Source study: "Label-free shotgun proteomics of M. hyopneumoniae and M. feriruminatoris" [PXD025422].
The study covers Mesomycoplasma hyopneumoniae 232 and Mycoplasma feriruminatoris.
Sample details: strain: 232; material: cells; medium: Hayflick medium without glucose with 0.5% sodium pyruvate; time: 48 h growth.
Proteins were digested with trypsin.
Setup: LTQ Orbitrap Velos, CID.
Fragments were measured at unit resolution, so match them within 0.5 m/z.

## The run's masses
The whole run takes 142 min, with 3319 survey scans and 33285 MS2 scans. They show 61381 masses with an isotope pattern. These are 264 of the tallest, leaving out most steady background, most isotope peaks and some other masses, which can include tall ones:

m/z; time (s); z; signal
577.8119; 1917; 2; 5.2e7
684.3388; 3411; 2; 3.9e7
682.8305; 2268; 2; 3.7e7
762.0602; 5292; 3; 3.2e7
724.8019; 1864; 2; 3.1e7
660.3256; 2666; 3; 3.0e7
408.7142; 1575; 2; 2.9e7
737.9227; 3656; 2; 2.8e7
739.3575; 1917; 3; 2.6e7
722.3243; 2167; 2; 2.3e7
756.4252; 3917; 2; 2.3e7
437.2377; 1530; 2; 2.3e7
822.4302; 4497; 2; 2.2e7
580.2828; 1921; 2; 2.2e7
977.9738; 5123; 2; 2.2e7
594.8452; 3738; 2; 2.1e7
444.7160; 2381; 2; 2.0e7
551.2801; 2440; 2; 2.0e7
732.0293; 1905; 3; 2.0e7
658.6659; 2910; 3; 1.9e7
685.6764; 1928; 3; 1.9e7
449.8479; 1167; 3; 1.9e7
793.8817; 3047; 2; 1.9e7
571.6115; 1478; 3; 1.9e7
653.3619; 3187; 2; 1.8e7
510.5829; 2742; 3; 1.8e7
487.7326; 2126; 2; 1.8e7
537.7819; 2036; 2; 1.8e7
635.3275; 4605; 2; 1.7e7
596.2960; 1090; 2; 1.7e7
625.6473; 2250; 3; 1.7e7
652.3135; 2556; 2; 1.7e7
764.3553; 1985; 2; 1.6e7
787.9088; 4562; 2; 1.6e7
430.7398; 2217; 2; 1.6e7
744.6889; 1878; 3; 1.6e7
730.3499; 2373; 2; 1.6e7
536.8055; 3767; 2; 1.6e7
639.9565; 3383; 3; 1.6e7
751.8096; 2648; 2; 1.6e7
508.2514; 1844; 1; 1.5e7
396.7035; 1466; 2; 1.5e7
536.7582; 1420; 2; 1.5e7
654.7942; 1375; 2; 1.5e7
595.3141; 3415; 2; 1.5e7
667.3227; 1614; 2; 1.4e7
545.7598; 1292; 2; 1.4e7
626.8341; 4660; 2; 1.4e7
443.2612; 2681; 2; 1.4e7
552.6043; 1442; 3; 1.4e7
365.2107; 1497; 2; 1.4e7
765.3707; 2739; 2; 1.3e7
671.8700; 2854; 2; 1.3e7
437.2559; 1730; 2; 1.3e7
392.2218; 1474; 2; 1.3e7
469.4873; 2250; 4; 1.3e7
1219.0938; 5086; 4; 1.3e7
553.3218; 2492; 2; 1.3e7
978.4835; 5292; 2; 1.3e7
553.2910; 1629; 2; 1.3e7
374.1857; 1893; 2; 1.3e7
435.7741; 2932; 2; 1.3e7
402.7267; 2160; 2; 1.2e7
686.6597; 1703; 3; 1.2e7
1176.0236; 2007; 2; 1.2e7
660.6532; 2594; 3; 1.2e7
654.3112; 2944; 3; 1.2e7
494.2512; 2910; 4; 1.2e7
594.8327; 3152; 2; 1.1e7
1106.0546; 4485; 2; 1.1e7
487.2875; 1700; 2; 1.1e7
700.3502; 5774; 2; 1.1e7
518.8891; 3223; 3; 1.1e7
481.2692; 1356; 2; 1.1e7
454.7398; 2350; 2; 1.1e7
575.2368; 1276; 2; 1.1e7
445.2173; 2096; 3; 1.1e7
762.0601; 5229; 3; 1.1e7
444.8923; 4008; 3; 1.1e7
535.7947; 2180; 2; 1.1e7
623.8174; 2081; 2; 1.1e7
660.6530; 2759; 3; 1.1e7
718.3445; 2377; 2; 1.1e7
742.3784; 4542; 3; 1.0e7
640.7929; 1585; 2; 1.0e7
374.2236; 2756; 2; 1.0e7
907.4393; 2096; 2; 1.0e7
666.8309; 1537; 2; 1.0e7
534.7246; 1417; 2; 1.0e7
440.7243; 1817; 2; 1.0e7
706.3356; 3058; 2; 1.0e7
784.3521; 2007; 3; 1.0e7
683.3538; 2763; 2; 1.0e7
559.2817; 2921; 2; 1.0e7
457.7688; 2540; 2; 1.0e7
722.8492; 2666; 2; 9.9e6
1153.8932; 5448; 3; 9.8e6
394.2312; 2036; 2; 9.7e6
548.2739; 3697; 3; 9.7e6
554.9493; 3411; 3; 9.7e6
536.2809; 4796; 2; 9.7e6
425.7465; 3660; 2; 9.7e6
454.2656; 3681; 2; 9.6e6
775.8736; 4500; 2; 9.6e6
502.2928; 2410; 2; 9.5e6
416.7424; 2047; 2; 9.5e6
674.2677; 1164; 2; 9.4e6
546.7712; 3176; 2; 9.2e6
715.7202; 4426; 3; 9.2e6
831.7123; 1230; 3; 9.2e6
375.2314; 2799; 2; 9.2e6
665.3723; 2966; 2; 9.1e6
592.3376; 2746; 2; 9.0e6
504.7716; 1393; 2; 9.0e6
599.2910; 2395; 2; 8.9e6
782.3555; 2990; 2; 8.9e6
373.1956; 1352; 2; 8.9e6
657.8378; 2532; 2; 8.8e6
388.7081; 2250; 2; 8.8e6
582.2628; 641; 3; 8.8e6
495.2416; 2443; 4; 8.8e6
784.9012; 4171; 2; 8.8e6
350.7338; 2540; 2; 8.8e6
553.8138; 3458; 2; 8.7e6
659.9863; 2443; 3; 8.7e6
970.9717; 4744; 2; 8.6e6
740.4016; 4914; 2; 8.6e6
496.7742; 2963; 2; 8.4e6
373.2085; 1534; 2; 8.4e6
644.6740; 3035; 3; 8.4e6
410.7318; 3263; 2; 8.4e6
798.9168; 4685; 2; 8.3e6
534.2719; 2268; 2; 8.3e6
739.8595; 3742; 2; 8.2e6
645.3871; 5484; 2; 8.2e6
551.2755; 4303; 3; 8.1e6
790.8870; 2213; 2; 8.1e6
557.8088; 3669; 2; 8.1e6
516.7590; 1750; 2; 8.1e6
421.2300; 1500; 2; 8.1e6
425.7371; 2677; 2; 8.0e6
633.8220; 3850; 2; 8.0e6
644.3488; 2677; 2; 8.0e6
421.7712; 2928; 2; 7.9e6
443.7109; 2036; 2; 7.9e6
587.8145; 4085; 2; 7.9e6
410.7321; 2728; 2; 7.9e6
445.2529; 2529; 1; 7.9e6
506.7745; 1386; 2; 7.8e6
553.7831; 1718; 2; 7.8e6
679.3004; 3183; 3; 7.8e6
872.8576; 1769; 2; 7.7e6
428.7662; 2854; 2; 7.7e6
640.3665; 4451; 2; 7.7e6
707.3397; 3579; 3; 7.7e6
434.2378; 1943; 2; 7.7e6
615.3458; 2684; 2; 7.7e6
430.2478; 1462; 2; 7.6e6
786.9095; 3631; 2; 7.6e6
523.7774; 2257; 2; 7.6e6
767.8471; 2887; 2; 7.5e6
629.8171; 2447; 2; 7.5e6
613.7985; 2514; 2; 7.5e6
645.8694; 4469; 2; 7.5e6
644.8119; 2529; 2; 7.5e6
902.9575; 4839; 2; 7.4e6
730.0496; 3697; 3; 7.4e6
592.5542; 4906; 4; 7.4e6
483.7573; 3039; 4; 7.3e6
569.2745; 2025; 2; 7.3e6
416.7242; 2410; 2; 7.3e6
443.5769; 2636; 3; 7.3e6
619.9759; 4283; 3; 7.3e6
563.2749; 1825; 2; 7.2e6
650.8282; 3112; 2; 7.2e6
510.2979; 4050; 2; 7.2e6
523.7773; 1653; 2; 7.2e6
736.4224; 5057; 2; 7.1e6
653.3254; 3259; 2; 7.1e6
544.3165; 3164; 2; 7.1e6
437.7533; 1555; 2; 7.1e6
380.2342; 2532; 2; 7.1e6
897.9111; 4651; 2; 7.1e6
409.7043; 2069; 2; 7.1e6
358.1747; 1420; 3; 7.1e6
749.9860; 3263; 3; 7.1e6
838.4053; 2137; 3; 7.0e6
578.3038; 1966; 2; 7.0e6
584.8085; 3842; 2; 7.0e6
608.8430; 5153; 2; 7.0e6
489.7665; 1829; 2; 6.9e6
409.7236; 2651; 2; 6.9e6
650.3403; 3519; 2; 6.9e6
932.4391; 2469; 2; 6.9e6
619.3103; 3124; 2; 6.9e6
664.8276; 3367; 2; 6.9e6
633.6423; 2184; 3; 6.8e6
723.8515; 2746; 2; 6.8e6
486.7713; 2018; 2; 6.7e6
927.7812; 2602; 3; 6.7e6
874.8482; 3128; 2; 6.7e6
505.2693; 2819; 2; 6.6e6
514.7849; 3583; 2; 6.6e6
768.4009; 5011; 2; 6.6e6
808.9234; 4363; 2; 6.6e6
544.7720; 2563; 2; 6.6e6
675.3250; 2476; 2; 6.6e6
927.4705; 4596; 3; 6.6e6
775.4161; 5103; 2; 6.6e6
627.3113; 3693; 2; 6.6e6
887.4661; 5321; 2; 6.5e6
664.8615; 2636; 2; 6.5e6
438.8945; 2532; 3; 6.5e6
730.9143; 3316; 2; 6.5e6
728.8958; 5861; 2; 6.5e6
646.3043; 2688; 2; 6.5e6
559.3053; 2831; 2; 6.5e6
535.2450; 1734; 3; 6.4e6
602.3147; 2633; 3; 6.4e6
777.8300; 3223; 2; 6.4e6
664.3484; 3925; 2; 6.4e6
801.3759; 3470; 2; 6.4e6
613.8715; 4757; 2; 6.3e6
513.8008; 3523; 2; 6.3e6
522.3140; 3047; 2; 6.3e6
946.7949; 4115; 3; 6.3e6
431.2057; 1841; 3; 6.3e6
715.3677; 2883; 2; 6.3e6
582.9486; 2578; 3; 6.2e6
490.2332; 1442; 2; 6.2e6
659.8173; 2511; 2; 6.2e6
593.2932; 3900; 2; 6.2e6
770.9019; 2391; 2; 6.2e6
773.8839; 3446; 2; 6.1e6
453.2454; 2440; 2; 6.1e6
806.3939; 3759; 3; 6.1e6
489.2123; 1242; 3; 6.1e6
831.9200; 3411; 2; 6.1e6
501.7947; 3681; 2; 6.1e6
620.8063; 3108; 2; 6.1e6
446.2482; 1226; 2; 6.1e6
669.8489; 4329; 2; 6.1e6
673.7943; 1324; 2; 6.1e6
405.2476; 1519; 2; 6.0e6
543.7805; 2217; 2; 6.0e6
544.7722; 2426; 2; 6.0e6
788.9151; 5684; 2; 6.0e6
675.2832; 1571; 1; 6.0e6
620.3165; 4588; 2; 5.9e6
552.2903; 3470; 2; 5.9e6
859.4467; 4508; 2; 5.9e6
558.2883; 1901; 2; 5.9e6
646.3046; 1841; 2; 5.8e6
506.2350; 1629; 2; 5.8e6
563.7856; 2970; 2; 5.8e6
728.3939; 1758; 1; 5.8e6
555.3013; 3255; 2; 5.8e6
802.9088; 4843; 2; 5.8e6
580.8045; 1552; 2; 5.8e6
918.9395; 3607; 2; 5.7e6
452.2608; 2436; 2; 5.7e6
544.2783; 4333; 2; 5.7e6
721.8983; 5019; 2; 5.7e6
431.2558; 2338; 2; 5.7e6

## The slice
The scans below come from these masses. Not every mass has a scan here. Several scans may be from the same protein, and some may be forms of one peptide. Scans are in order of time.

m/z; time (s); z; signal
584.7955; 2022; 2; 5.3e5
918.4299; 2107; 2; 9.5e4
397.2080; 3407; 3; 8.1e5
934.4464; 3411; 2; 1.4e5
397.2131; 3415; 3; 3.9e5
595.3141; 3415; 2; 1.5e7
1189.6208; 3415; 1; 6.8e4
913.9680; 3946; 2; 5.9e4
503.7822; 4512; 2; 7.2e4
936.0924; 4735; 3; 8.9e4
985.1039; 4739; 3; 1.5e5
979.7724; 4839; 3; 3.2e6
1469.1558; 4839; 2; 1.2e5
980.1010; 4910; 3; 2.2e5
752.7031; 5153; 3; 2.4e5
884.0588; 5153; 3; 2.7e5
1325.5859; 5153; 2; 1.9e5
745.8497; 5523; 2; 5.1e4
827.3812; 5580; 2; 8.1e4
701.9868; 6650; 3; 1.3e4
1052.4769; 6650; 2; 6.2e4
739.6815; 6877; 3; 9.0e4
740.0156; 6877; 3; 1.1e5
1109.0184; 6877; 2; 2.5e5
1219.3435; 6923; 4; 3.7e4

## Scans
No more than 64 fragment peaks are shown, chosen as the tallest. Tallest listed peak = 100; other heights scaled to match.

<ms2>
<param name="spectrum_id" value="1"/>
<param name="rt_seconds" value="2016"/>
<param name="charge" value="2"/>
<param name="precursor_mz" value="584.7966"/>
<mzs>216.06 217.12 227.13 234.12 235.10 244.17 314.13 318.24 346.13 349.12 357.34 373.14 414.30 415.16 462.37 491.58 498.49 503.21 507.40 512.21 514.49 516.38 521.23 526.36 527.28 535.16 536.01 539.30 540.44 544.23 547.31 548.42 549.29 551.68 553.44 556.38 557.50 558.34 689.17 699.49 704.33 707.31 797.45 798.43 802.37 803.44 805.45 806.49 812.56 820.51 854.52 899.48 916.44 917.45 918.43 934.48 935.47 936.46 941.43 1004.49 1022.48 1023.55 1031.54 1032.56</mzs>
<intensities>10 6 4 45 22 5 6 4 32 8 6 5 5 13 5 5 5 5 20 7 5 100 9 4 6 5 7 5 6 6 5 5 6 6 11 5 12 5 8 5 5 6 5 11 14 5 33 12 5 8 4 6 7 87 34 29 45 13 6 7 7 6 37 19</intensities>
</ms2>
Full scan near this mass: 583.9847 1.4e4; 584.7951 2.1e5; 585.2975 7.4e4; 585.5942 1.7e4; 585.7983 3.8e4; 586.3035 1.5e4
Putative peptide: unassigned

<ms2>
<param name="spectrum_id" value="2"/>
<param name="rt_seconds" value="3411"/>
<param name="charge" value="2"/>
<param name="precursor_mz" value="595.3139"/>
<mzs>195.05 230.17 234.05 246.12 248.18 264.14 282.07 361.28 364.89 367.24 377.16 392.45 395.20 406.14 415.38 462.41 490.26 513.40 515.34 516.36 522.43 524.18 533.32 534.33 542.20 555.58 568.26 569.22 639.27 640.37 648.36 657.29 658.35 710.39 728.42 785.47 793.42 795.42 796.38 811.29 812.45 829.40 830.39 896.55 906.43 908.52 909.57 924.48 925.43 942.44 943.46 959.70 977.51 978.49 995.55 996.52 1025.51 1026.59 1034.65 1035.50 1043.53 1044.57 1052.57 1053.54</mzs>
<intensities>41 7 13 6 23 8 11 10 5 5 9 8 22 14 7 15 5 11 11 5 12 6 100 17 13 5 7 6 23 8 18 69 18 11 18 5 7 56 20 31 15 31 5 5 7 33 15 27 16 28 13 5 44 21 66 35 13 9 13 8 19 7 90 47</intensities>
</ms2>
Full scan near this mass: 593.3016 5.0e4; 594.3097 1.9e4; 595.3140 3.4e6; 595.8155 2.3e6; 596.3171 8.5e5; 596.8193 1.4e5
Putative peptide: HGSIFDATLTK, 99%
Source protein: Glyceraldehyde-3-phosphate dehydrogenase (gap, Q602B4, Mesomycoplasma hyopneumoniae)
Fragment annotation: y2 (248.18) | y3 (361.28) | y4 (462.41) | y5 (533.32) | y6 (648.36) | y7 (795.42) | y8 (908.52) | y9 (995.55) | y10 (1052.57) | b2 (195.05) | b3 (282.07) | b4 (395.20) | b5 (542.20) | b6 (657.29) | b7 (728.42) | b8 (829.40) | b9 (942.44) | b10 (1043.53) | b10^2 (522.43) | y2-H2O (230.17) | y5-H2O (515.34) | b3-H2O (264.14) | b4-H2O (377.16) | b5-H2O (524.18) | b6-H2O (639.27) | b7-H2O (710.39) | b8-H2O (811.29) | b9-H2O (924.48) | b10-H2O (1025.51) | a4 (367.24) | y5 13C (534.33) | b6-H2O 13C (640.37) | b6 13C (658.35) | y7 13C (796.38) | b8-H2O 13C (812.45) | b8 13C (830.39) | y8 13C (909.57) | b9-H2O 13C (925.43) | b9 13C (943.46) | y9 13C (996.52) | b10-H2O 13C (1026.59) | b10 13C (1044.57) | y10 13C (1053.54)

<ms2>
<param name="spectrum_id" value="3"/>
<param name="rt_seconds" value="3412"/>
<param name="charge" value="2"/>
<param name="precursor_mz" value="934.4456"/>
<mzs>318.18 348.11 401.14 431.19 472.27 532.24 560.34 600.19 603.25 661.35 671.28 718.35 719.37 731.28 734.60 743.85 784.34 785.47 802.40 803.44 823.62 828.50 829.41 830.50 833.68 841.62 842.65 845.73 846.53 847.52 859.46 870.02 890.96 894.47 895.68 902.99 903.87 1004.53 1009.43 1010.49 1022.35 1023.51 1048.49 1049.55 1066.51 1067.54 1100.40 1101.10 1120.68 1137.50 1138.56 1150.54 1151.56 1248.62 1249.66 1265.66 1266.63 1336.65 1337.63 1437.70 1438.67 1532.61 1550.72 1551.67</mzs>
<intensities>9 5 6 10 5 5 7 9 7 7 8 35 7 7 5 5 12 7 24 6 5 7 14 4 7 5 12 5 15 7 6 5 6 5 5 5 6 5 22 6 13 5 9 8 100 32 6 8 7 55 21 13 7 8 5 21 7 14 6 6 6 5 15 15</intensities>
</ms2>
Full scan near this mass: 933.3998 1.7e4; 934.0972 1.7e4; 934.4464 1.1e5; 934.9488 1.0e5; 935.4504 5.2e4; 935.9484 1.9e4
Putative peptide: AISEMAQAGYQGTEIGNK, 99%
Source protein: Inosose dehydratase (iolE, Q601Q3, Mesomycoplasma hyopneumoniae)
Fragment annotation: y3 (318.18) | y4 (431.19) | y5 (560.34) | y6 (661.35) | y7 (718.35) | y8 (846.53) | y9 (1009.43) | y10 (1066.51) | y11 (1137.50) | y12 (1265.66) | y13 (1336.65) | y16^2 (842.65) | b4 (401.14) | b5 (532.24) | b6 (603.25) | b7 (731.28) | b8 (802.40) | b9 (859.46) | b10 (1022.35) | b11 (1150.54) | b14 (1437.70) | b15 (1550.72) | y8-H2O (828.50) | y8-NH3 (829.41) | y10-H2O (1048.49) | y12-NH3 (1248.62) | b8-H2O (784.34) | b10-H2O (1004.53) | b15-H2O (1532.61) | y7 13C (719.37) | b8 13C (803.44) | y8-NH3 13C (830.50) | y8 13C (847.52) | y9 13C (1010.49) | b10 13C (1023.51) | y10 13C (1067.54) | y11 13C (1138.56) | b11 13C (1151.56) | y12-NH3 13C (1249.66) | y12 13C (1266.63) | y13 13C (1337.63) | b14 13C (1438.67) | b15 13C (1551.67)

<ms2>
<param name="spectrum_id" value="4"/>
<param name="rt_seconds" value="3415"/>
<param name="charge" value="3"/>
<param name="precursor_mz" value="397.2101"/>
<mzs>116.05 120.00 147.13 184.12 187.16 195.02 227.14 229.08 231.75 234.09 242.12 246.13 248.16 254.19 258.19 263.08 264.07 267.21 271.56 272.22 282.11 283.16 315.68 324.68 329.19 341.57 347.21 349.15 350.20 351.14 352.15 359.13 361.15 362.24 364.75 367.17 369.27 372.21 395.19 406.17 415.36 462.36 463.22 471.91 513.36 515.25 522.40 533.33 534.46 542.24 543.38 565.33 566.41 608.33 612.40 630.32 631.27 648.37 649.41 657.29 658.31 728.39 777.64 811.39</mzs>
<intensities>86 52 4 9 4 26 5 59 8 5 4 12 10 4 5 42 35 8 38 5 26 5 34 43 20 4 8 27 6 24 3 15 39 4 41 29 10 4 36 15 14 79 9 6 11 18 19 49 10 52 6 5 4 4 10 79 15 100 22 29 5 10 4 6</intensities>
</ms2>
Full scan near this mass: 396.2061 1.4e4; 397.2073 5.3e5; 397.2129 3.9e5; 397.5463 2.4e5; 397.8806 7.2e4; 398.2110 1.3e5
The same neutral mass as scan 2, at another charge and at about the same time. The peaks in common include scan 2's b6, b7, b10^2, y2, y3, y4, y5 and y6.
Putative peptide: HGSIFDATLTK, 90%
Source protein: Glyceraldehyde-3-phosphate dehydrogenase (gap, Q602B4, Mesomycoplasma hyopneumoniae)
Fragment annotation: y1 (147.13) | y2 (248.16) | y3 (361.15) | y4 (462.36) | y4^2 (231.75) | y5 (533.33) | y5^2 (267.21) | y6 (648.37) | y6^2 (324.68) | b2 (195.02) | b3 (282.11) | b4 (395.19) | b5 (542.24) | b5^2 (271.56) | b6 (657.29) | b6^2 (329.19) | b7 (728.39) | b7^2 (364.75) | b8^2 (415.36) | b9^2 (471.91) | b10^2 (522.40) | y5-H2O^2 (258.19) | b8-H2O (811.39) | b8-H2O^2 (406.17) | b10-H2O^2 (513.36) | a3 (254.19) | a4 (367.17) | immonium F (120.00) | y3 13C (362.24) | y4 13C (463.22) | y5 13C (534.46) | b5 13C (543.38) | y6 13C (649.41) | b6 13C (658.31)

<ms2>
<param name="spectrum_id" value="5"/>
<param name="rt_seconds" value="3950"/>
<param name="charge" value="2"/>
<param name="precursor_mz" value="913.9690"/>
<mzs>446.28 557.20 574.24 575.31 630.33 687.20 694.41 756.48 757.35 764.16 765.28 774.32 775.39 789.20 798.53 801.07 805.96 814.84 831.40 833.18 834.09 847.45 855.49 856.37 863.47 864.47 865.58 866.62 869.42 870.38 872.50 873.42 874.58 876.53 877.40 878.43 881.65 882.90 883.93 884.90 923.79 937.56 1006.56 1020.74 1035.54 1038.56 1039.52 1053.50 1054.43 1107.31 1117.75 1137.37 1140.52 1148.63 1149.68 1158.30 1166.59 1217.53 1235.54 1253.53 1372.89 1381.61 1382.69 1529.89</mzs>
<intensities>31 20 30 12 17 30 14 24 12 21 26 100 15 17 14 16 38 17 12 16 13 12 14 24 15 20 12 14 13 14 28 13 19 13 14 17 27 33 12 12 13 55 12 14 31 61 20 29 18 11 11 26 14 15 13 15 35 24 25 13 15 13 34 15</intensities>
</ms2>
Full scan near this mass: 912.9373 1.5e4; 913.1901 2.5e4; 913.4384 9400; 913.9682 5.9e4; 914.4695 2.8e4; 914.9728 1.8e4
Putative peptide: VVVFSEQTYSIQGQNK, 99%
Source protein: Inosose dehydratase (iolE, Q601Q3, Mesomycoplasma hyopneumoniae)
Fragment annotation: y4 (446.28) | y5 (574.24) | y7 (774.32) | y8 (937.56) | y9 (1038.56) | y10 (1166.59) | y12 (1382.69) | y15^2 (864.47) | b9 (1053.50) | b10 (1140.52) | b11 (1253.53) | b12 (1381.61) | y14-H2O^2 (805.96) | b8-H2O (872.50) | b9-H2O (1035.54) | b11-H2O (1235.54) | y7-H2O or y13-H2O^2 (756.48) | y5 13C (575.31) | y7 13C (775.39) | y9 13C (1039.52) | b9 13C (1054.43)

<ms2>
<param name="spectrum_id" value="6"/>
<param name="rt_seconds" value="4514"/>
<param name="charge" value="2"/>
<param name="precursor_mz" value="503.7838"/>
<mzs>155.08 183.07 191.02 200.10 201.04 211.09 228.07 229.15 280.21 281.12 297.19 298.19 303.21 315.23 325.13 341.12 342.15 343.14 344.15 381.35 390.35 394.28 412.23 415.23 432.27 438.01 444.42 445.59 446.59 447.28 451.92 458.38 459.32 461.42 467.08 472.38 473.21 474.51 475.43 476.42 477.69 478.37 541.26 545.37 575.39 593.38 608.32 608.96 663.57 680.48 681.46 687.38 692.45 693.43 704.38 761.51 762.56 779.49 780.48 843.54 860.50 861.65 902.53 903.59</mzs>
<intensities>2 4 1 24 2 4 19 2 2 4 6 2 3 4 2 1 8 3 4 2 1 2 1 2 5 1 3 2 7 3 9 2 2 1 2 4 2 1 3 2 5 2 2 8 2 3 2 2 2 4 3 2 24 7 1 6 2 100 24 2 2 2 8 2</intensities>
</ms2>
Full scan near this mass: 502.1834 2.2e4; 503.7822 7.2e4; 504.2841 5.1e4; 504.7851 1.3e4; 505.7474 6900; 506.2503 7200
Putative peptide: NLSFLEGVK, 99%
Source protein: Inosose dehydratase (iolE, Q601Q3, Mesomycoplasma hyopneumoniae)
Fragment annotation: y3 (303.21) | y4 (432.27) | y5 (545.37) | y6 (692.45) | y7 (779.49) | b2 (228.07) | b3 (315.23) | b8 (860.50) | y4-NH3 (415.23) | b2-NH3 (211.09) | b3-H2O (297.19) | b6-NH3 (687.38) | a2 (200.10) | y6 13C (693.43) | y7 13C (780.48)

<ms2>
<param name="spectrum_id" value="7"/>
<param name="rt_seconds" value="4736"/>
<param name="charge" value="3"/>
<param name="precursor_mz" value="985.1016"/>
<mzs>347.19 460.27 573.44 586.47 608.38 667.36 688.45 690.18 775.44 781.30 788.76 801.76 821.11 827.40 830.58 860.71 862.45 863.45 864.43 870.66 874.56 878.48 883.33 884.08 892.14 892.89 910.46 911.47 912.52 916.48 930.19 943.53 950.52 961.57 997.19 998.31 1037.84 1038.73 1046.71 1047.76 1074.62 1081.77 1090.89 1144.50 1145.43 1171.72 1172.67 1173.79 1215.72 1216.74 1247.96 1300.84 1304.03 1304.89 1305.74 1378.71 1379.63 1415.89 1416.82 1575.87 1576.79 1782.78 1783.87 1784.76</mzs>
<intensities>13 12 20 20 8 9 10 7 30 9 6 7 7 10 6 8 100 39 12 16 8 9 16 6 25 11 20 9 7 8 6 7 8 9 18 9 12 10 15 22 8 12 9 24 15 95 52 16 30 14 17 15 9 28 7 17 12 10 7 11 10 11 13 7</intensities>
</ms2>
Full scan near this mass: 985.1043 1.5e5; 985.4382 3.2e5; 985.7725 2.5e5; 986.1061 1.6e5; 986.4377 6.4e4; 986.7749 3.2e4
Putative peptide: M(+15.99)REYANESFAYC(+57.02)DEPIVSSDIIGDR, 99%
Source protein: Glyceraldehyde-3-phosphate dehydrogenase (gap, Q602B4, Mesomycoplasma hyopneumoniae)
Fragment annotation: y3 (347.19) | y4 (460.27) | y5 (573.44) | y6 (688.45) | y7 (775.44) | y8 (862.45) | y9 (961.57) | y10 (1074.62) | y11 (1171.72) | y11^2 (586.47) | y12 (1300.84) | y13 (1415.89) | y14 (1575.87) | y14^2 (788.76) | b5 (667.36) | b6 (781.30) | b7 (910.46) | b9 (1144.50) | b10 (1215.72) | b10^2 (608.38) | b11 (1378.71) | b11^2 (690.18) | b13^2 (827.40) | b14 (1782.78) | b14^2 (892.14) | b16^2 (997.19) | b17^2 (1046.71) | b21^2 (1247.96) | b22^2 (1304.03) | y9-H2O (943.53) | y8 13C (863.45) | b7 13C (911.47) | b9 13C (1145.43) | y11 13C (1172.67) | b10 13C (1216.74) | b11 13C (1379.63) | y13 13C (1416.82) | y14 13C (1576.79) | b14 13C (1783.87)

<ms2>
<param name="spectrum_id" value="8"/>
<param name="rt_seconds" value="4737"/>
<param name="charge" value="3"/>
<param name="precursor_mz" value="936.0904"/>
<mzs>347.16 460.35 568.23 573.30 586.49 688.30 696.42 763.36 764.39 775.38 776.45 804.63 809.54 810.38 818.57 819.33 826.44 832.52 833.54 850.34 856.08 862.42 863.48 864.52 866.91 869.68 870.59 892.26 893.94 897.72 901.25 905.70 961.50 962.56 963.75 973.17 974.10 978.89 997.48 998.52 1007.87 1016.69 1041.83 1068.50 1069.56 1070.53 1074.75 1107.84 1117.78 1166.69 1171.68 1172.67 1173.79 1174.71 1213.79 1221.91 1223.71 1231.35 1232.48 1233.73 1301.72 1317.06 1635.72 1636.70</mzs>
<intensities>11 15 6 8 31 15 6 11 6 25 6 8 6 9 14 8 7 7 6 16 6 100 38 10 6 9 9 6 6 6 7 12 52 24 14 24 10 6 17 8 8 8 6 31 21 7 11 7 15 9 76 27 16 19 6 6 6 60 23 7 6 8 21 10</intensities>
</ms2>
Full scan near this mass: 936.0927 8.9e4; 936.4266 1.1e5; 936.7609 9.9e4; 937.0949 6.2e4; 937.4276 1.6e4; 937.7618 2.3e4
Against scan 7, the neutral mass is about 147.03 Da lighter. Recurring here: scan 7's y5, y6, y7, y8, y9, y10, y11 and y11^2. Moved by the same mass, divided by the ion's charge: scan 7's b7 to 763.36 (b6 here), b9 to 997.48 (b8 here), b10 to 1068.50 (b9 here), b14 to 1635.72 (b13 here), b14^2 to 818.57 (b13^2 here).
Putative peptide: REYANESFAYC(+57.02)DEPIVSSDIIGDR, 99%
Source protein: Glyceraldehyde-3-phosphate dehydrogenase (gap, Q602B4, Mesomycoplasma hyopneumoniae)
Fragment annotation: y3 (347.16) | y4 (460.35) | y5 (573.30) | y6 (688.30) | y7 (775.38) | y8 (862.42) | y9 (961.50) | y10 (1074.75) | y11 (1171.68) | y11^2 (586.49) | y16^2 (905.70) | y17^2 (978.89) | b6 (763.36) | b7 (850.34) | b8 (997.48) | b9 (1068.50) | b11^2 (696.42) | b13 (1635.72) | b13^2 (818.57) | b14^2 (866.91) | b16^2 (973.17) | b17^2 (1016.69) | b19^2 (1117.78) | b13-H2O^2 (809.54) | b6 13C (764.39) | y7 13C (776.45) | y8 13C (863.48) | y9 13C (962.56) | b8 13C (998.52) | b9 13C (1069.56) | y11 13C (1172.67) | b13 13C (1636.70)

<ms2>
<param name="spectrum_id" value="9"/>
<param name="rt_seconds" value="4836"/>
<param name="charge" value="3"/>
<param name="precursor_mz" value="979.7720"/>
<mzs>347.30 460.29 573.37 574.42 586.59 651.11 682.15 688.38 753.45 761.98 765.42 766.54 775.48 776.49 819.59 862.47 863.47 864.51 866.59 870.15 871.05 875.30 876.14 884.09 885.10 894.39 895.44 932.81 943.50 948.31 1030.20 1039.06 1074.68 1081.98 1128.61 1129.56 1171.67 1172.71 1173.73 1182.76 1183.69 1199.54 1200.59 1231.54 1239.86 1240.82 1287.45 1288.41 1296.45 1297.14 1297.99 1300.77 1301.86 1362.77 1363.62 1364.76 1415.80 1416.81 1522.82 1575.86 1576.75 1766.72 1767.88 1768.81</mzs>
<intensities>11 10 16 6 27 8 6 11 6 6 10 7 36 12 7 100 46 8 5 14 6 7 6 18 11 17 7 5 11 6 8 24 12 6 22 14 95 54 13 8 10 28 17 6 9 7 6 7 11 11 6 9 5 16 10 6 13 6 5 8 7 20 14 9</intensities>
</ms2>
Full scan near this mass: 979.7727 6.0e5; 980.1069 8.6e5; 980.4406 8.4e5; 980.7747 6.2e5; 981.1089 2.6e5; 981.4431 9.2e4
Relative to scan 7, this peptide measures about 15.99 Da lighter. The peaks in common include that scan's y7, y8, y10, y11, y11^2, y12, y13 and y14. Moved by the same mass, divided by the ion's charge: scan 7's b6 to 765.42, b7 to 894.39, b9 to 1128.61, b10 to 1199.54, b13^2 to 819.59.
Putative peptide: MREYANESFAYC(+57.02)DEPIVSSDIIGDR, 99%
Source protein: Glyceraldehyde-3-phosphate dehydrogenase (gap, Q602B4, Mesomycoplasma hyopneumoniae)
Fragment annotation: y3 (347.30) | y4 (460.29) | y5 (573.37) | y6 (688.38) | y7 (775.48) | y8 (862.47) | y10 (1074.68) | y11 (1171.67) | y11^2 (586.59) | y12 (1300.77) | y12^2 (651.11) | y13 (1415.80) | y14 (1575.86) | y15^2 (870.15) | b6 (765.42) | b7 (894.39) | b9 (1128.61) | b10 (1199.54) | b12 (1522.82) | b12^2 (761.98) | b13^2 (819.59) | b14 (1766.72) | b14^2 (884.09) | b18^2 (1081.98) | b21^2 (1239.86) | b22^2 (1296.45) | y9-H2O (943.50) | y5 13C (574.42) | y7 13C (776.49) | y8 13C (863.47) | b7 13C (895.44) | b9 13C (1129.56) | y11 13C (1172.71) | b10 13C (1200.59) | y12 13C (1301.86) | y13 13C (1416.81) | y14 13C (1576.75) | b14 13C (1767.88)

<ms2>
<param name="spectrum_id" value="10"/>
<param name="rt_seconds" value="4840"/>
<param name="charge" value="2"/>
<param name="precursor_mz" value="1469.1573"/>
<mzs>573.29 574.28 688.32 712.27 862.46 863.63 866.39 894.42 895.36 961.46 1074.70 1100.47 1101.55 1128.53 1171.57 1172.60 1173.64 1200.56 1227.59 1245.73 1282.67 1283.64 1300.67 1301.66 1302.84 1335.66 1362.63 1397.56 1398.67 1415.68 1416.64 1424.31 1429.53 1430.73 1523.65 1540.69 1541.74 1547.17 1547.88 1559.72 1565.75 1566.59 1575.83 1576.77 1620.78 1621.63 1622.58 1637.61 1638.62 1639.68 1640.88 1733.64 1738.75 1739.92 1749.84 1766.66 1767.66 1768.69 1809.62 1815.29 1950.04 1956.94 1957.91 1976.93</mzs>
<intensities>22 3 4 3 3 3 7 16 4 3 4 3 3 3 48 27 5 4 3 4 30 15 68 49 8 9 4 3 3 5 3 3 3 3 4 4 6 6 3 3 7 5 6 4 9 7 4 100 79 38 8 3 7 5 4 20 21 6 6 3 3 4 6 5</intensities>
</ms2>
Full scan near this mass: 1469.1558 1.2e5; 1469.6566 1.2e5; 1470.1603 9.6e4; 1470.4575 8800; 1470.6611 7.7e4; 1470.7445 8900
Same neutral mass as scan 9, at another charge and at about the same time. Recurring here: scan 9's y5, y6, y8, y10, y11, y12, y13 and y14.
Putative peptide: MREYANESFAYC(+57.02)DEPIVSSDIIGDR, 99%
Source protein: Glyceraldehyde-3-phosphate dehydrogenase (gap, Q602B4, Mesomycoplasma hyopneumoniae)
Fragment annotation: y5 (573.29) | y6 (688.32) | y8 (862.46) | y9 (961.46) | y10 (1074.70) | y11 (1171.57) | y12 (1300.67) | y13 (1415.68) | y14 (1575.83) | y15 (1738.75) | y17 (1956.94) | b7 (894.42) | b9 (1128.53) | b11 (1362.63) | b13 (1637.61) | b14 (1766.66) | b16 (1976.93) | y12-H2O (1282.67) | y13-NH3 (1398.67) | a7 (866.39) | a9 (1100.47) | y5 13C (574.28) | b7 13C (895.36) | y11 13C (1172.60) | y12 13C (1301.66) | y13 13C (1416.64) | y14 13C (1576.77) | b13 13C (1638.62) | y15 13C (1739.92) | b14 13C (1767.66) | y17 13C (1957.91)

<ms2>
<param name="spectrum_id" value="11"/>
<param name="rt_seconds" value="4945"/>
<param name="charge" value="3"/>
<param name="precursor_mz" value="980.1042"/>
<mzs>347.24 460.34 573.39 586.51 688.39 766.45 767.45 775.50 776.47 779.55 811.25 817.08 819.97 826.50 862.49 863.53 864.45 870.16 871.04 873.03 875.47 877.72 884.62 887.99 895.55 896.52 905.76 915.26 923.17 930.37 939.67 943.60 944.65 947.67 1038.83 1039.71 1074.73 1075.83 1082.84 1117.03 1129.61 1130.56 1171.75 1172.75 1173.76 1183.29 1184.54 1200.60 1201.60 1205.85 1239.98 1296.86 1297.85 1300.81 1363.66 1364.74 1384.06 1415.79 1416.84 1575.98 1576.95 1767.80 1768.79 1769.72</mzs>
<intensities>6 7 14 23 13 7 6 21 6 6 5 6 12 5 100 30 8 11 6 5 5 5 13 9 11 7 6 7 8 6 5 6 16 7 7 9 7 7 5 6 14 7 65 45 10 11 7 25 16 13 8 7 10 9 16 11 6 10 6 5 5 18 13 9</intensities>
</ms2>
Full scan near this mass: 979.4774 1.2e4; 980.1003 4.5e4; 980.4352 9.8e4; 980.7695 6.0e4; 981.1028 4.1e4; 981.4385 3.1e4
Against scan 10, this peptide measures about 0.99 Da heavier. Recurring here: scan 10's y5, y6, y8, y10, y11, y12 and y13.
Putative peptide: MREYAN(+0.98)ESFAYC(+57.02)DEPIVSSDIIGDR, 90%
Source protein: Glyceraldehyde-3-phosphate dehydrogenase (gap, Q602B4, Mesomycoplasma hyopneumoniae)
Fragment annotation: y3 (347.24) | y4 (460.34) | y5 (573.39) | y6 (688.39) | y7 (775.50) | y8 (862.49) | y10 (1074.73) | y11 (1171.75) | y11^2 (586.51) | y12 (1300.81) | y13 (1415.79) | y15^2 (870.16) | y16^2 (905.76) | b6 (766.45) | b7 (895.55) | b9 (1129.61) | b10 (1200.60) | b11 (1363.66) | b13^2 (819.97) | b14 (1767.80) | b14^2 (884.62) | b21^2 (1239.98) | b22^2 (1296.86) | y9-H2O (943.60) | y9-NH3 (944.65) | y14-H2O^2 (779.55) | b14-H2O^2 (875.47) | b19-H2O^2 (1117.03) | y7 13C (776.47) | y8 13C (863.53) | b9 13C (1130.56) | y11 13C (1172.75) | b10 13C (1201.60) | b11 13C (1364.74) | y13 13C (1416.84) | b14 13C (1768.79)

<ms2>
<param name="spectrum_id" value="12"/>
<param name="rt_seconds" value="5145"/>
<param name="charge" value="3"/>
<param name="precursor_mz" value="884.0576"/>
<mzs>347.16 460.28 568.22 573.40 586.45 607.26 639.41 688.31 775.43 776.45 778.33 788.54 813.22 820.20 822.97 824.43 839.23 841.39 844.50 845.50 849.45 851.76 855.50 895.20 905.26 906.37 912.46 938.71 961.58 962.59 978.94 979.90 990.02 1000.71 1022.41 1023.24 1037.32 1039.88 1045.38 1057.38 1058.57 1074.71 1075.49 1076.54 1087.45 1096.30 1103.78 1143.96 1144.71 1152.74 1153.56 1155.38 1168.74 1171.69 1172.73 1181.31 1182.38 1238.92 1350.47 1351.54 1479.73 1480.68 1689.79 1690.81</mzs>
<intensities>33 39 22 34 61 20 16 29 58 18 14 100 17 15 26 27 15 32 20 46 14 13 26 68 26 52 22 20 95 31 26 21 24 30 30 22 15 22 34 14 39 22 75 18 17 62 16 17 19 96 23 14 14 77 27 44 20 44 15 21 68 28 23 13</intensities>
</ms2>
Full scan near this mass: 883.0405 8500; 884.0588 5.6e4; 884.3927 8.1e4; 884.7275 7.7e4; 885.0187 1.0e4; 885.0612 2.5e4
Against scan 8, the neutral mass is about 156.10 Da lighter. The peaks in common include that scan's y5, y6, y7, y9, y10, y11, y11^2 and y17^2. Moved by the same mass, divided by the ion's charge: that scan's b6 to 607.26 (b5 here), b8 to 841.39 (b7 here), b9 to 912.46 (b8 here), b13 to 1479.73 (b12 here), b16^2 to 895.20 (b15^2 here).
Putative peptide: EYANESFAYC(+57.02)DEPIVSSDIIGDR, 99%
Source protein: Glyceraldehyde-3-phosphate dehydrogenase (gap, Q602B4, Mesomycoplasma hyopneumoniae)
Fragment annotation: y3 (347.16) | y4 (460.28) | y5 (573.40) | y6 (688.31) | y7 (775.43) | y9 (961.58) | y10 (1074.71) | y11 (1171.69) | y11^2 (586.45) | y14^2 (788.54) | y17^2 (978.94) | y18^2 (1022.41) | b5 (607.26) | b7 (841.39) | b8 (912.46) | b9 (1075.49) | b11 (1350.47) | b12 (1479.73) | b14 (1689.79) | b14^2 (845.50) | b15^2 (895.20) | b16^2 (938.71) | b18^2 (1039.88) | b19^2 (1096.30) | b20^2 (1152.74) | b21^2 (1181.31) | b22^2 (1238.92) | y8-H2O (844.50) | b7-NH3 (824.43) | b9-H2O (1057.38) | y7 13C (776.45) | y9 13C (962.59) | b9 13C (1076.54) | y11 13C (1172.73) | b12 13C (1480.68) | b14 13C (1690.81)

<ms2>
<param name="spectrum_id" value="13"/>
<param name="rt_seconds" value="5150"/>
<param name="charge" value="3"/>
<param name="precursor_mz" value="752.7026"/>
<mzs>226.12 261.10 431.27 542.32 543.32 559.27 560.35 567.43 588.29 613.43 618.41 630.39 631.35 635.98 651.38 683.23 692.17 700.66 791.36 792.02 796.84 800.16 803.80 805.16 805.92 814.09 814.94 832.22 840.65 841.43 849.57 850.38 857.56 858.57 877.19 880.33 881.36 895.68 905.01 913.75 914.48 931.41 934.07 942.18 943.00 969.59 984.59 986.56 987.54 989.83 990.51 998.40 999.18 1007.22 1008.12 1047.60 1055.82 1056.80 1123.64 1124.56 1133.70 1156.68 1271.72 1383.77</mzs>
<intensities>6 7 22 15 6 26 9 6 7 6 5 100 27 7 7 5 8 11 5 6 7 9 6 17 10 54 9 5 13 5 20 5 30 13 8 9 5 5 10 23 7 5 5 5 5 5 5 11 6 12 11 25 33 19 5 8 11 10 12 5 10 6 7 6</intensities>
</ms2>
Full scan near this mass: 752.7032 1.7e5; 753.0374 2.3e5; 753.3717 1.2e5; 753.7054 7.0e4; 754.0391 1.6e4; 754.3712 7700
Putative peptide: DKPYFTNQEFENLAQGLNK, 99%
Source protein: Inosose dehydratase (iolE, Q601Q3, Mesomycoplasma hyopneumoniae)
Fragment annotation: y2 (261.10) | y4 (431.27) | y5 (559.27) | y6 (630.39) | y8 (857.56) | y9 (986.56) | y10 (1133.70) | y10^2 (567.43) | y15^2 (877.19) | y17^2 (1007.22) | b5 (651.38) | b9 (1123.64) | b10^2 (635.98) | b11^2 (700.66) | b13^2 (814.09) | b14^2 (849.57) | b15^2 (913.75) | b16^2 (942.18) | b18^2 (1055.82) | y5-NH3 (542.32) | y6-NH3 (613.43) | y9-NH3 (969.59) | b2-H2O (226.12) | b13-H2O^2 (805.16) | b14-H2O^2 (840.65) | y5-NH3 13C (543.32) | y5 13C (560.35) | y6 13C (631.35) | y8 13C (858.57) | y9 13C (987.54) | b9 13C (1124.56)

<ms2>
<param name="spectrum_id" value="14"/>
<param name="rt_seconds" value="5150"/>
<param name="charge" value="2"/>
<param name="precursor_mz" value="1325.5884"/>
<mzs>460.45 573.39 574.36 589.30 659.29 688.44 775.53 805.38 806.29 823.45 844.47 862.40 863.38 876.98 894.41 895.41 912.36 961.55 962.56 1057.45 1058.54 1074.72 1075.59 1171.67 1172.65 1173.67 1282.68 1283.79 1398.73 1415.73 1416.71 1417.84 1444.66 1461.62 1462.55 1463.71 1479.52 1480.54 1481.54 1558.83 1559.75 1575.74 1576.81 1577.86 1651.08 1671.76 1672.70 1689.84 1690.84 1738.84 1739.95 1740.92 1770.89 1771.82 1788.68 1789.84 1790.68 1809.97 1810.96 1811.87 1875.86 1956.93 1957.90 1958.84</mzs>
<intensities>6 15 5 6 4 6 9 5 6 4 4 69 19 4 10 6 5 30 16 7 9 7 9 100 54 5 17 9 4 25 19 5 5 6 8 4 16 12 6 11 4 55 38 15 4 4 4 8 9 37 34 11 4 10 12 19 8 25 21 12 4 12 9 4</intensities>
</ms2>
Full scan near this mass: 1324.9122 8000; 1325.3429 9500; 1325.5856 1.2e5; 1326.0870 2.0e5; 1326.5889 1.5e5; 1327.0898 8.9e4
Same neutral mass as scan 12, in a different charge state and at about the same time. The peaks in common include that scan's b12, b14, y5, y6, y7, y9, y10 and y11.
Putative peptide: EYANESFAYC(+57.02)DEPIVSSDIIGDR, 99%
Source protein: Glyceraldehyde-3-phosphate dehydrogenase (gap, Q602B4, Mesomycoplasma hyopneumoniae)
Fragment annotation: y5 (573.39) | y6 (688.44) | y7 (775.53) | y8 (862.40) | y9 (961.55) | y10 (1074.72) | y11 (1171.67) | y13 (1415.73) | y14 (1575.74) | y15 (1738.84) | y16 (1809.97) | y17 (1956.93) | b8 (912.36) | b9 (1075.59) | b12 (1479.52) | b14 (1689.84) | b15 (1788.68) | b16 (1875.86) | y8-H2O (844.47) | y12-H2O (1282.68) | y13-NH3 (1398.73) | y14-NH3 (1558.83) | b5-H2O (589.30) | b7-H2O (823.45) | b8-H2O (894.41) | b9-H2O (1057.45) | b9-NH3 (1058.54) | b12-H2O (1461.62) | b12-NH3 (1462.55) | b14-H2O (1671.76) | b15-H2O (1770.89) | b15-NH3 (1771.82) | y5 13C (574.36) | y8 13C (863.38) | y9 13C (962.56) | y11 13C (1172.65) | y12-H2O 13C (1283.79) | y13 13C (1416.71) | b12-NH3 13C (1463.71) | b12 13C (1480.54) | y14-NH3 13C (1559.75) | y14 13C (1576.81) | b14 13C (1690.84) | y15 13C (1739.95) | y16 13C (1810.96) | y17 13C (1957.90)

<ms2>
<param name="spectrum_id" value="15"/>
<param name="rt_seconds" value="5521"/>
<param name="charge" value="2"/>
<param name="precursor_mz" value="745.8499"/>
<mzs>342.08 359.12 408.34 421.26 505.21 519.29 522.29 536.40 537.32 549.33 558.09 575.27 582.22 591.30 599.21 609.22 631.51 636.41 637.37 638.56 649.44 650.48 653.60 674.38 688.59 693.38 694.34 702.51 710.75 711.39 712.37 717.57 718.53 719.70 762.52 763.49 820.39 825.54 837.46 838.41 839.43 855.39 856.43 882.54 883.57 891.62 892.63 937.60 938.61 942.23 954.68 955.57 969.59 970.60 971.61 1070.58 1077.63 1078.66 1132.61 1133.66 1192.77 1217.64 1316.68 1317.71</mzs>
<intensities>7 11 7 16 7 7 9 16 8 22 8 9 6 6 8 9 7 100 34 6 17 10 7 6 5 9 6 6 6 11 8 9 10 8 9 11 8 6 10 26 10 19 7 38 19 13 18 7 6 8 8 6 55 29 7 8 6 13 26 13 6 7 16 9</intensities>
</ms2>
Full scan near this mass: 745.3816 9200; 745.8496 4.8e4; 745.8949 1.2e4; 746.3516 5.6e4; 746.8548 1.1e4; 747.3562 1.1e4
Putative peptide: DNEYSFVSQFVR, 99%
Source protein: Glyceraldehyde-3-phosphate dehydrogenase (gap, Q602B4, Mesomycoplasma hyopneumoniae)
Fragment annotation: y3 (421.26) | y4 (549.33) | y5 (636.41) | y7 (882.54) | y8 (969.59) | y9 (1132.61) | y10^2 (631.51) | y11^2 (688.59) | b3 (359.12) | b4 (522.29) | b5 (609.22) | b7 (855.39) | b9 (1070.58) | b10 (1217.64) | b11 (1316.68) | b3-NH3 (342.08) | b4-NH3 (505.21) | b5-H2O (591.30) | b7-H2O (837.46) | b7-NH3 (838.41) | y5 13C (637.37) | b7-NH3 13C (839.43) | b7 13C (856.43) | y7 13C (883.57) | y8 13C (970.60) | y9 13C (1133.66) | b11 13C (1317.71)

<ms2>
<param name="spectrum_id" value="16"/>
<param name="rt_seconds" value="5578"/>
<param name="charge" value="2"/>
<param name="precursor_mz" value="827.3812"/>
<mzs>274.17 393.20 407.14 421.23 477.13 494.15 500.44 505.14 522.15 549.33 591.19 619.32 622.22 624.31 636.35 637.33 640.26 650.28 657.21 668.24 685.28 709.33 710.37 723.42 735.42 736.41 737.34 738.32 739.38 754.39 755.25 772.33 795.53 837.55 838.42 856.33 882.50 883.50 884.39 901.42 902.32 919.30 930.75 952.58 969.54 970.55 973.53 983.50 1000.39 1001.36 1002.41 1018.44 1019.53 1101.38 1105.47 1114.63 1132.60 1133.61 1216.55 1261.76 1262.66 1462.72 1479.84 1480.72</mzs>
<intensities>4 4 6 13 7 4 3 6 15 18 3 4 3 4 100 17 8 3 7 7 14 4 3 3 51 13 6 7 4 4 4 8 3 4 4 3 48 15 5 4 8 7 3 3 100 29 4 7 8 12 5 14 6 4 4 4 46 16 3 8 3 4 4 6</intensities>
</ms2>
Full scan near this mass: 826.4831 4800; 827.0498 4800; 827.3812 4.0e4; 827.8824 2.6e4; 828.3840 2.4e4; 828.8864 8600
Compared with scan 15, the neutral mass is about 163.06 Da heavier. Shared peaks include that scan's y3, y4, y5, y7, y8 and y9. Moved by the same mass: that scan's b3 to 522.15 (b4 here), b4 to 685.28 (b5 here), b5 to 772.33 (b6 here), b7 to 1018.44 (b8 here).
Putative peptide: YDNEYSFVSQFVR, 99%
Source protein: Glyceraldehyde-3-phosphate dehydrogenase (gap, Q602B4, Mesomycoplasma hyopneumoniae)
Fragment annotation: y2 (274.17) | y3 (421.23) | y4 (549.33) | y5 (636.35) | y6 (735.42) | y7 (882.50) | y8 (969.54) | y9 (1132.60) | y10 (1261.76) | b3 (393.20) | b4 (522.15) | b5 (685.28) | b6 (772.33) | b7 (919.30) | b8 (1018.44) | b9 (1105.47) | y5-NH3 (619.32) | y8-NH3 (952.58) | y9-H2O (1114.63) | b4-NH3 (505.14) | b5-NH3 (668.24) | b6-H2O (754.39) | b6-NH3 (755.25) | b7-H2O (901.42) | b7-NH3 (902.32) | b8-H2O (1000.39) | b8-NH3 (1001.36) | b10-NH3 (1216.55) | b12-NH3 (1462.72) | a4 (494.15) | a5 (657.21) | y5 13C (637.33) | y6 13C (736.41) | y7 13C (883.50) | y8 13C (970.55) | b8-NH3 13C (1002.41) | b8 13C (1019.53) | y9 13C (1133.61) | y10 13C (1262.66)

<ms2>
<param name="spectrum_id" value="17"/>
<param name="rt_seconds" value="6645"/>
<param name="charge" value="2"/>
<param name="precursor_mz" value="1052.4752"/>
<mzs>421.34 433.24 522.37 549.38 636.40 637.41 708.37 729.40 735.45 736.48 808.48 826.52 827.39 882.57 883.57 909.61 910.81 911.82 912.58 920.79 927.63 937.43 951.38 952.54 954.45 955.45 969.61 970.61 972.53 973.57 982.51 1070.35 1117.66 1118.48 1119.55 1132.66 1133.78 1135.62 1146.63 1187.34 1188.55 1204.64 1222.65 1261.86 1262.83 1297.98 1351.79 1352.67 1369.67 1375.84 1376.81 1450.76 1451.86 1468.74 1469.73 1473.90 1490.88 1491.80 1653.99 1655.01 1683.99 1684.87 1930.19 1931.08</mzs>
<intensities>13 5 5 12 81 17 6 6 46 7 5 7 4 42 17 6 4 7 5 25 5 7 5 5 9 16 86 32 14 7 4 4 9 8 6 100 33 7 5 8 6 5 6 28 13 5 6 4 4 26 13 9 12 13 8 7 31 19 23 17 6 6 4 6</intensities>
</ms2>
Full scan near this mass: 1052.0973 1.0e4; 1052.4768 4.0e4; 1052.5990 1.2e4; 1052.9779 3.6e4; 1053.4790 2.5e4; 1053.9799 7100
Relative to scan 16, the neutral mass is about 450.19 Da heavier. Shared peaks include scan 16's y3, y4, y5, y6, y7, y8, y9 and y10. Shifted by that mass: scan 16's b4 to 972.53 (b7 here), b5 to 1135.62 (b8 here), b6 to 1222.65 (b9 here), b7 to 1369.67 (b10 here), b8 to 1468.74 (b11 here).
Putative peptide: YTWYDNEYSFVSQFVR, 99%
Source protein: Glyceraldehyde-3-phosphate dehydrogenase (gap, Q602B4, Mesomycoplasma hyopneumoniae)
Fragment annotation: y3 (421.34) | y4 (549.38) | y5 (636.40) | y6 (735.45) | y7 (882.57) | y8 (969.61) | y9 (1132.66) | y10 (1261.86) | y11 (1375.84) | y12 (1490.88) | y13 (1653.99) | y14^2 (920.79) | b5 (729.40) | b7 (972.53) | b8 (1135.62) | b9 (1222.65) | b10 (1369.67) | b11 (1468.74) | y8-NH3 (952.54) | y12-NH3 (1473.90) | b3-H2O (433.24) | b6-NH3 (826.52) | b7-H2O (954.45) | b7-NH3 (955.45) | b8-H2O (1117.66) | b9-H2O (1204.64) | b11-H2O (1450.76) | y5 13C (637.41) | y6 13C (736.48) | b6-NH3 13C (827.39) | y7 13C (883.57) | y8 13C (970.61) | b7 13C (973.57) | y9 13C (1133.78) | y10 13C (1262.83) | y11 13C (1376.81) | b11 13C (1469.73) | y12 13C (1491.80) | y13 13C (1655.01)

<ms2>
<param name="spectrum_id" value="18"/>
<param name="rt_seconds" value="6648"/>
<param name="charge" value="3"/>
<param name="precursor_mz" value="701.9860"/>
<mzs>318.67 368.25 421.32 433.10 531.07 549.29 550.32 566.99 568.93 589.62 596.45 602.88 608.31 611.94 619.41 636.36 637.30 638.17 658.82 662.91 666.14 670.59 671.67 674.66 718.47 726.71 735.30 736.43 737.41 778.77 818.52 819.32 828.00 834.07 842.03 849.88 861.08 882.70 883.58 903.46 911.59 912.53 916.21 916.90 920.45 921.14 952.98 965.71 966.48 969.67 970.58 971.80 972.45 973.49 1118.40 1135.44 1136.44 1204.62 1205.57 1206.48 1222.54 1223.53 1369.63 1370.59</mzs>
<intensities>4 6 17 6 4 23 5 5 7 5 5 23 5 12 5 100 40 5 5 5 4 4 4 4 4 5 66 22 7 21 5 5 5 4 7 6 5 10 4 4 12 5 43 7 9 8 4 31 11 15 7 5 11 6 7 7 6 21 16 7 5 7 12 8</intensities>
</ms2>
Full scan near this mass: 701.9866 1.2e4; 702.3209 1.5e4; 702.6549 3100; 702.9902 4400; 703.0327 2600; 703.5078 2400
Same neutral mass as scan 17, at another charge and at about the same time. Shared peaks include that scan's b9, b10, y3, y4, y5, y7, y8 and y14^2.
Putative peptide: YTWYDNEYSFVSQFVR, 99%
Source protein: Glyceraldehyde-3-phosphate dehydrogenase (gap, Q602B4, Mesomycoplasma hyopneumoniae)
Fragment annotation: y3 (421.32) | y4 (549.29) | y5 (636.36) | y7 (882.70) | y8 (969.67) | y9^2 (566.99) | y14^2 (920.45) | b7 (972.45) | b8 (1135.44) | b9 (1222.54) | b9^2 (611.94) | b10 (1369.63) | b12^2 (778.77) | b14^2 (916.21) | b15^2 (965.71) | y5-NH3 (619.41) | y6-NH3 (718.47) | y14-H2O^2 (911.59) | b9-H2O (1204.62) | b9-H2O^2 (602.88) | y6 or b11^2 (735.30) | y4 13C (550.32) | y5 13C (637.30) | y7 13C (883.58) | y8 13C (970.58) | b7 13C (973.49) | b8 13C (1136.44) | b9-H2O 13C (1205.57) | b10 13C (1370.59)

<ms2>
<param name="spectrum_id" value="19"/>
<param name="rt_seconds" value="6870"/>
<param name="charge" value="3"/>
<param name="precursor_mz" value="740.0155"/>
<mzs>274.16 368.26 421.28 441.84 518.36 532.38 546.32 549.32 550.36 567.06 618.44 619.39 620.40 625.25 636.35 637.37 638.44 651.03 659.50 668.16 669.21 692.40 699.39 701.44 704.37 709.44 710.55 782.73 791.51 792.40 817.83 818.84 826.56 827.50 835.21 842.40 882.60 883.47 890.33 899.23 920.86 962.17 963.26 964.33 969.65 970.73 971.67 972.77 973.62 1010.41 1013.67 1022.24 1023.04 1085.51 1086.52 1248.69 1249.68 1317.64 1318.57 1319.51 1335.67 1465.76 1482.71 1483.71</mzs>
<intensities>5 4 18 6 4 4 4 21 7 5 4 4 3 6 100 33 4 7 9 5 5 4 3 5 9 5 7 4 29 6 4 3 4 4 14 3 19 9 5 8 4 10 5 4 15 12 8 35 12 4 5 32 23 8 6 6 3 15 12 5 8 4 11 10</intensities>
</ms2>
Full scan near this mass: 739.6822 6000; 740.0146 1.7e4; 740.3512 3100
Putative peptide: LYTWYDNEYSFVSQFVR via the M+1 peak, 90%; else LYTWYDN(+0.98)EYSFVSQFVR, 5%
Deamidation and a 13C precursor both add about 1 Da.
Source protein: Glyceraldehyde-3-phosphate dehydrogenase (gap, Q602B4, Mesomycoplasma hyopneumoniae)
Fragment annotation (top candidate): y2 (274.16) | y3 (421.28) | y4 (549.32) | y5 (636.35) | y6^2 (368.26) | y7 (882.60) | y7^2 (441.84) | y8 (969.65) | y9^2 (567.06) | b6 (842.40) | b8 (1085.51) | b9 (1248.69) | b10 (1335.67) | b11 (1482.71) | b12^2 (791.51) | b13^2 (835.21) | b14^2 (899.23) | b15^2 (972.77) | b16^2 (1022.24) | y4-NH3 (532.38) | y5-H2O (618.44) | y15-H2O^2 (962.17) | b4-H2O (546.32) | b5-H2O (709.44) | b10-H2O (1317.64) | b10-H2O^2 (659.50) | a5 (699.39) | y4 13C (550.36) | y5 13C (637.37) | y7 13C (883.47) | b8 13C (1086.52) | b9 13C (1249.68) | b10-H2O 13C (1318.57) | b11 13C (1483.71)

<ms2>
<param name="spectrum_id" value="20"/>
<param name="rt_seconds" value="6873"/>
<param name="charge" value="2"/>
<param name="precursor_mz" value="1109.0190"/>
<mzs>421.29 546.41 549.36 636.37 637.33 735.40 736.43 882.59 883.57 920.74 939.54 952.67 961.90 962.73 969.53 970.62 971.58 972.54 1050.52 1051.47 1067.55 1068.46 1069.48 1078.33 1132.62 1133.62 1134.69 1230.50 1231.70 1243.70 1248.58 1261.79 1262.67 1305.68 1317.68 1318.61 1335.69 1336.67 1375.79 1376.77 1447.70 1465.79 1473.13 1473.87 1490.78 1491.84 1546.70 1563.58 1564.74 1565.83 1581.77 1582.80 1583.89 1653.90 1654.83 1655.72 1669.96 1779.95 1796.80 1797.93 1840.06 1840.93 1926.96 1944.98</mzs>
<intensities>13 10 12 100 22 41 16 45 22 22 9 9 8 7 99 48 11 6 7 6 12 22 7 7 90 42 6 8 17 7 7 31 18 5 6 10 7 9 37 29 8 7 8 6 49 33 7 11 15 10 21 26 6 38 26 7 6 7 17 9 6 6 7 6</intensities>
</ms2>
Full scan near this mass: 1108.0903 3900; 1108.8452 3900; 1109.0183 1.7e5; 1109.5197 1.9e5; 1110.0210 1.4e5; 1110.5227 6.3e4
Compared with scan 18, this peptide measures about 113.09 Da heavier. Recurring here: that scan's y3, y4, y5, y7, y8 and y14^2. Moved by the same mass: scan 18's b8 to 1248.58 (b9 here), b9 to 1335.69 (b10 here).
Putative peptide: LYTWYDNEYSFVSQFVR, 99%
Source protein: Glyceraldehyde-3-phosphate dehydrogenase (gap, Q602B4, Mesomycoplasma hyopneumoniae)
Fragment annotation: y3 (421.29) | y4 (549.36) | y5 (636.37) | y6 (735.40) | y7 (882.59) | y8 (969.53) | y9 (1132.62) | y10 (1261.79) | y11 (1375.79) | y12 (1490.78) | y13 (1653.90) | y14 (1840.06) | y14^2 (920.74) | b9 (1248.58) | b10 (1335.69) | b12 (1581.77) | b14 (1796.80) | y8-NH3 (952.67) | y10-H2O (1243.70) | y12-NH3 (1473.87) | b4-H2O (546.41) | b7-NH3 (939.54) | b8-H2O (1067.55) | b8-NH3 (1068.46) | b9-H2O (1230.50) | b9-NH3 (1231.70) | b10-H2O (1317.68) | b10-NH3 (1318.61) | b11-NH3 (1465.79) | b12-H2O (1563.58) | b12-NH3 (1564.74) | b14-NH3 (1779.95) | b15-NH3 (1926.96) | y5 13C (637.33) | y6 13C (736.43) | y7 13C (883.57) | y8 13C (970.62) | b8-NH3 13C (1069.48) | y9 13C (1133.62) | y10 13C (1262.67) | y11 13C (1376.77) | y12 13C (1491.84) | b12-NH3 13C (1565.83) | b12 13C (1582.80) | y13 13C (1654.83) | b14 13C (1797.93) | y14 13C (1840.93)

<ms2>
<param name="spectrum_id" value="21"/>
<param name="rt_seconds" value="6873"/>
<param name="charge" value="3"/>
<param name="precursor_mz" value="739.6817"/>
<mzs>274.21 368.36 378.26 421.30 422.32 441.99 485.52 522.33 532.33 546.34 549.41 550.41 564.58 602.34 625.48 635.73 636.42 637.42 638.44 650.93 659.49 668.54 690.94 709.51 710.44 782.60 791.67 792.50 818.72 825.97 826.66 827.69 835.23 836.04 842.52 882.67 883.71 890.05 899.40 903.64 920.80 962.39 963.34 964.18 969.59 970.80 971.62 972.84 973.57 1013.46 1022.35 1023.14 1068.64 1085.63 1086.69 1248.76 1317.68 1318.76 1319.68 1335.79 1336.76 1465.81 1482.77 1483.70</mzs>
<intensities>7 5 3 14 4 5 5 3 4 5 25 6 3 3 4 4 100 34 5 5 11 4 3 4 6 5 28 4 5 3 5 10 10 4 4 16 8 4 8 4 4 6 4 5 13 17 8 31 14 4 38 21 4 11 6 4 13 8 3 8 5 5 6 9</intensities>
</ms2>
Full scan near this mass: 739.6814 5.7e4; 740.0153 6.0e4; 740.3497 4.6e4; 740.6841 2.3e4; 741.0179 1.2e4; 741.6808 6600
The same neutral mass as scan 20, at another charge and at about the same time. The peaks in common include scan 20's y3, y4, y5, y7 and y8.
Putative peptide: LYTWYDNEYSFVSQFVR, 99%
Source protein: Glyceraldehyde-3-phosphate dehydrogenase (gap, Q602B4, Mesomycoplasma hyopneumoniae)
Fragment annotation: y2 (274.21) | y3 (421.30) | y4 (549.41) | y5 (636.42) | y6^2 (368.36) | y7 (882.67) | y7^2 (441.99) | y8 (969.59) | y8^2 (485.52) | y13^2 (827.69) | y15^2 (970.80) | b3 (378.26) | b6 (842.52) | b8 (1085.63) | b10^2 (668.54) | b11 (1482.77) | b12^2 (791.67) | b13^2 (835.23) | b15^2 (972.84) | b16^2 (1022.35) | y4-NH3 (532.33) | b4-H2O (546.34) | b5-H2O (709.51) | b10-H2O (1317.68) | b10-H2O^2 (659.49) | b12-H2O^2 (782.60) | b13-H2O^2 (825.97) | b14-H2O^2 (890.05) | y3 13C (422.32) | y4 13C (550.41) | y5 13C (637.42) | y7 13C (883.71) | b8 13C (1086.69) | b10-H2O 13C (1318.76)

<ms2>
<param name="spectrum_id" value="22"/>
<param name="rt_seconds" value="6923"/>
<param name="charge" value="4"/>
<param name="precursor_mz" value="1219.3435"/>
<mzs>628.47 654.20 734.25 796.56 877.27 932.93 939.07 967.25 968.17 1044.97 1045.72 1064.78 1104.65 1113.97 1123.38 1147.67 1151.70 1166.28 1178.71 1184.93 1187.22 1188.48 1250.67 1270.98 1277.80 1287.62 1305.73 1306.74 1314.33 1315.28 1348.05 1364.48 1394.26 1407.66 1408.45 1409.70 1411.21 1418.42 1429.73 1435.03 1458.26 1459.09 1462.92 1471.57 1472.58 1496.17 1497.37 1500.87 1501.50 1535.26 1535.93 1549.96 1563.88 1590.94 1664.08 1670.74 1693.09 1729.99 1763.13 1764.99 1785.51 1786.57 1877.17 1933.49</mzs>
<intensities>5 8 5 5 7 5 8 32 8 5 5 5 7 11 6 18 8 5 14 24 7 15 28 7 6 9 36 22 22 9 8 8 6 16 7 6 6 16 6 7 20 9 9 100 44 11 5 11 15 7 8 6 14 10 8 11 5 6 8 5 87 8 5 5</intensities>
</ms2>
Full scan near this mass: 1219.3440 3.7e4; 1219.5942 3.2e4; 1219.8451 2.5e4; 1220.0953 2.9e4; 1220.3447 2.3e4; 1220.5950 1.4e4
Putative peptide: no confident match

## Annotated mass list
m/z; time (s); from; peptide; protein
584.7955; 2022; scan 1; unassigned; -
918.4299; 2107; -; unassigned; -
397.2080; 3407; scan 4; HGSIFDATLTK; gap
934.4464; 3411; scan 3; AISEMAQAGYQGTEIGNK; iolE
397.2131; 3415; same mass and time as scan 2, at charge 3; HGSIFDATLTK; gap
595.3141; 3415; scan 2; HGSIFDATLTK; gap
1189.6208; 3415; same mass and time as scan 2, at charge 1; HGSIFDATLTK; gap
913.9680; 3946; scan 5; VVVFSEQTYSIQGQNK; iolE
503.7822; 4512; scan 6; NLSFLEGVK; iolE
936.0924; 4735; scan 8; REYANESFAYC(+57.02)DEPIVSSDIIGDR; gap
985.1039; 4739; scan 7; M(+15.99)REYANESFAYC(+57.02)DEPIVSSDIIGDR; gap
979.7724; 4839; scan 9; MREYANESFAYC(+57.02)DEPIVSSDIIGDR; gap
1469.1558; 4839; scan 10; MREYANESFAYC(+57.02)DEPIVSSDIIGDR; gap
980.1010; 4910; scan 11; MREYAN(+0.98)ESFAYC(+57.02)DEPIVSSDIIGDR; gap
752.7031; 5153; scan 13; DKPYFTNQEFENLAQGLNK; iolE
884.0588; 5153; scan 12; EYANESFAYC(+57.02)DEPIVSSDIIGDR; gap
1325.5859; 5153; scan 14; EYANESFAYC(+57.02)DEPIVSSDIIGDR; gap
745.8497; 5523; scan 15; DNEYSFVSQFVR; gap
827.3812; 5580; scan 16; YDNEYSFVSQFVR; gap
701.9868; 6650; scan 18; YTWYDNEYSFVSQFVR; gap
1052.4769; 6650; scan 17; YTWYDNEYSFVSQFVR; gap
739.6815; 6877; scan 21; LYTWYDNEYSFVSQFVR; gap
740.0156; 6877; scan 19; LYTWYDNEYSFVSQFVR via the M+1 peak; gap
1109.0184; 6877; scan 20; LYTWYDNEYSFVSQFVR; gap
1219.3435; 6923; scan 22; unassigned; -

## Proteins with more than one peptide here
- Scans 2, 4, 7, 8, 9, 10, 11, 12, 14, 15, 16, 17, 18, 19, 20 and 21: 8 peptides of Glyceraldehyde-3-phosphate dehydrogenase (gap, Q602B4, Mesomycoplasma hyopneumoniae). These scans cover residues 265-300 and 312-328 of its 336 residues.
- Scans 3, 5, 6 and 13: 4 peptides of Inosose dehydratase (iolE, Q601Q3, Mesomycoplasma hyopneumoniae). These scans cover residues 36-53, 106-121, 126-144 and 231-239 of its 300 residues.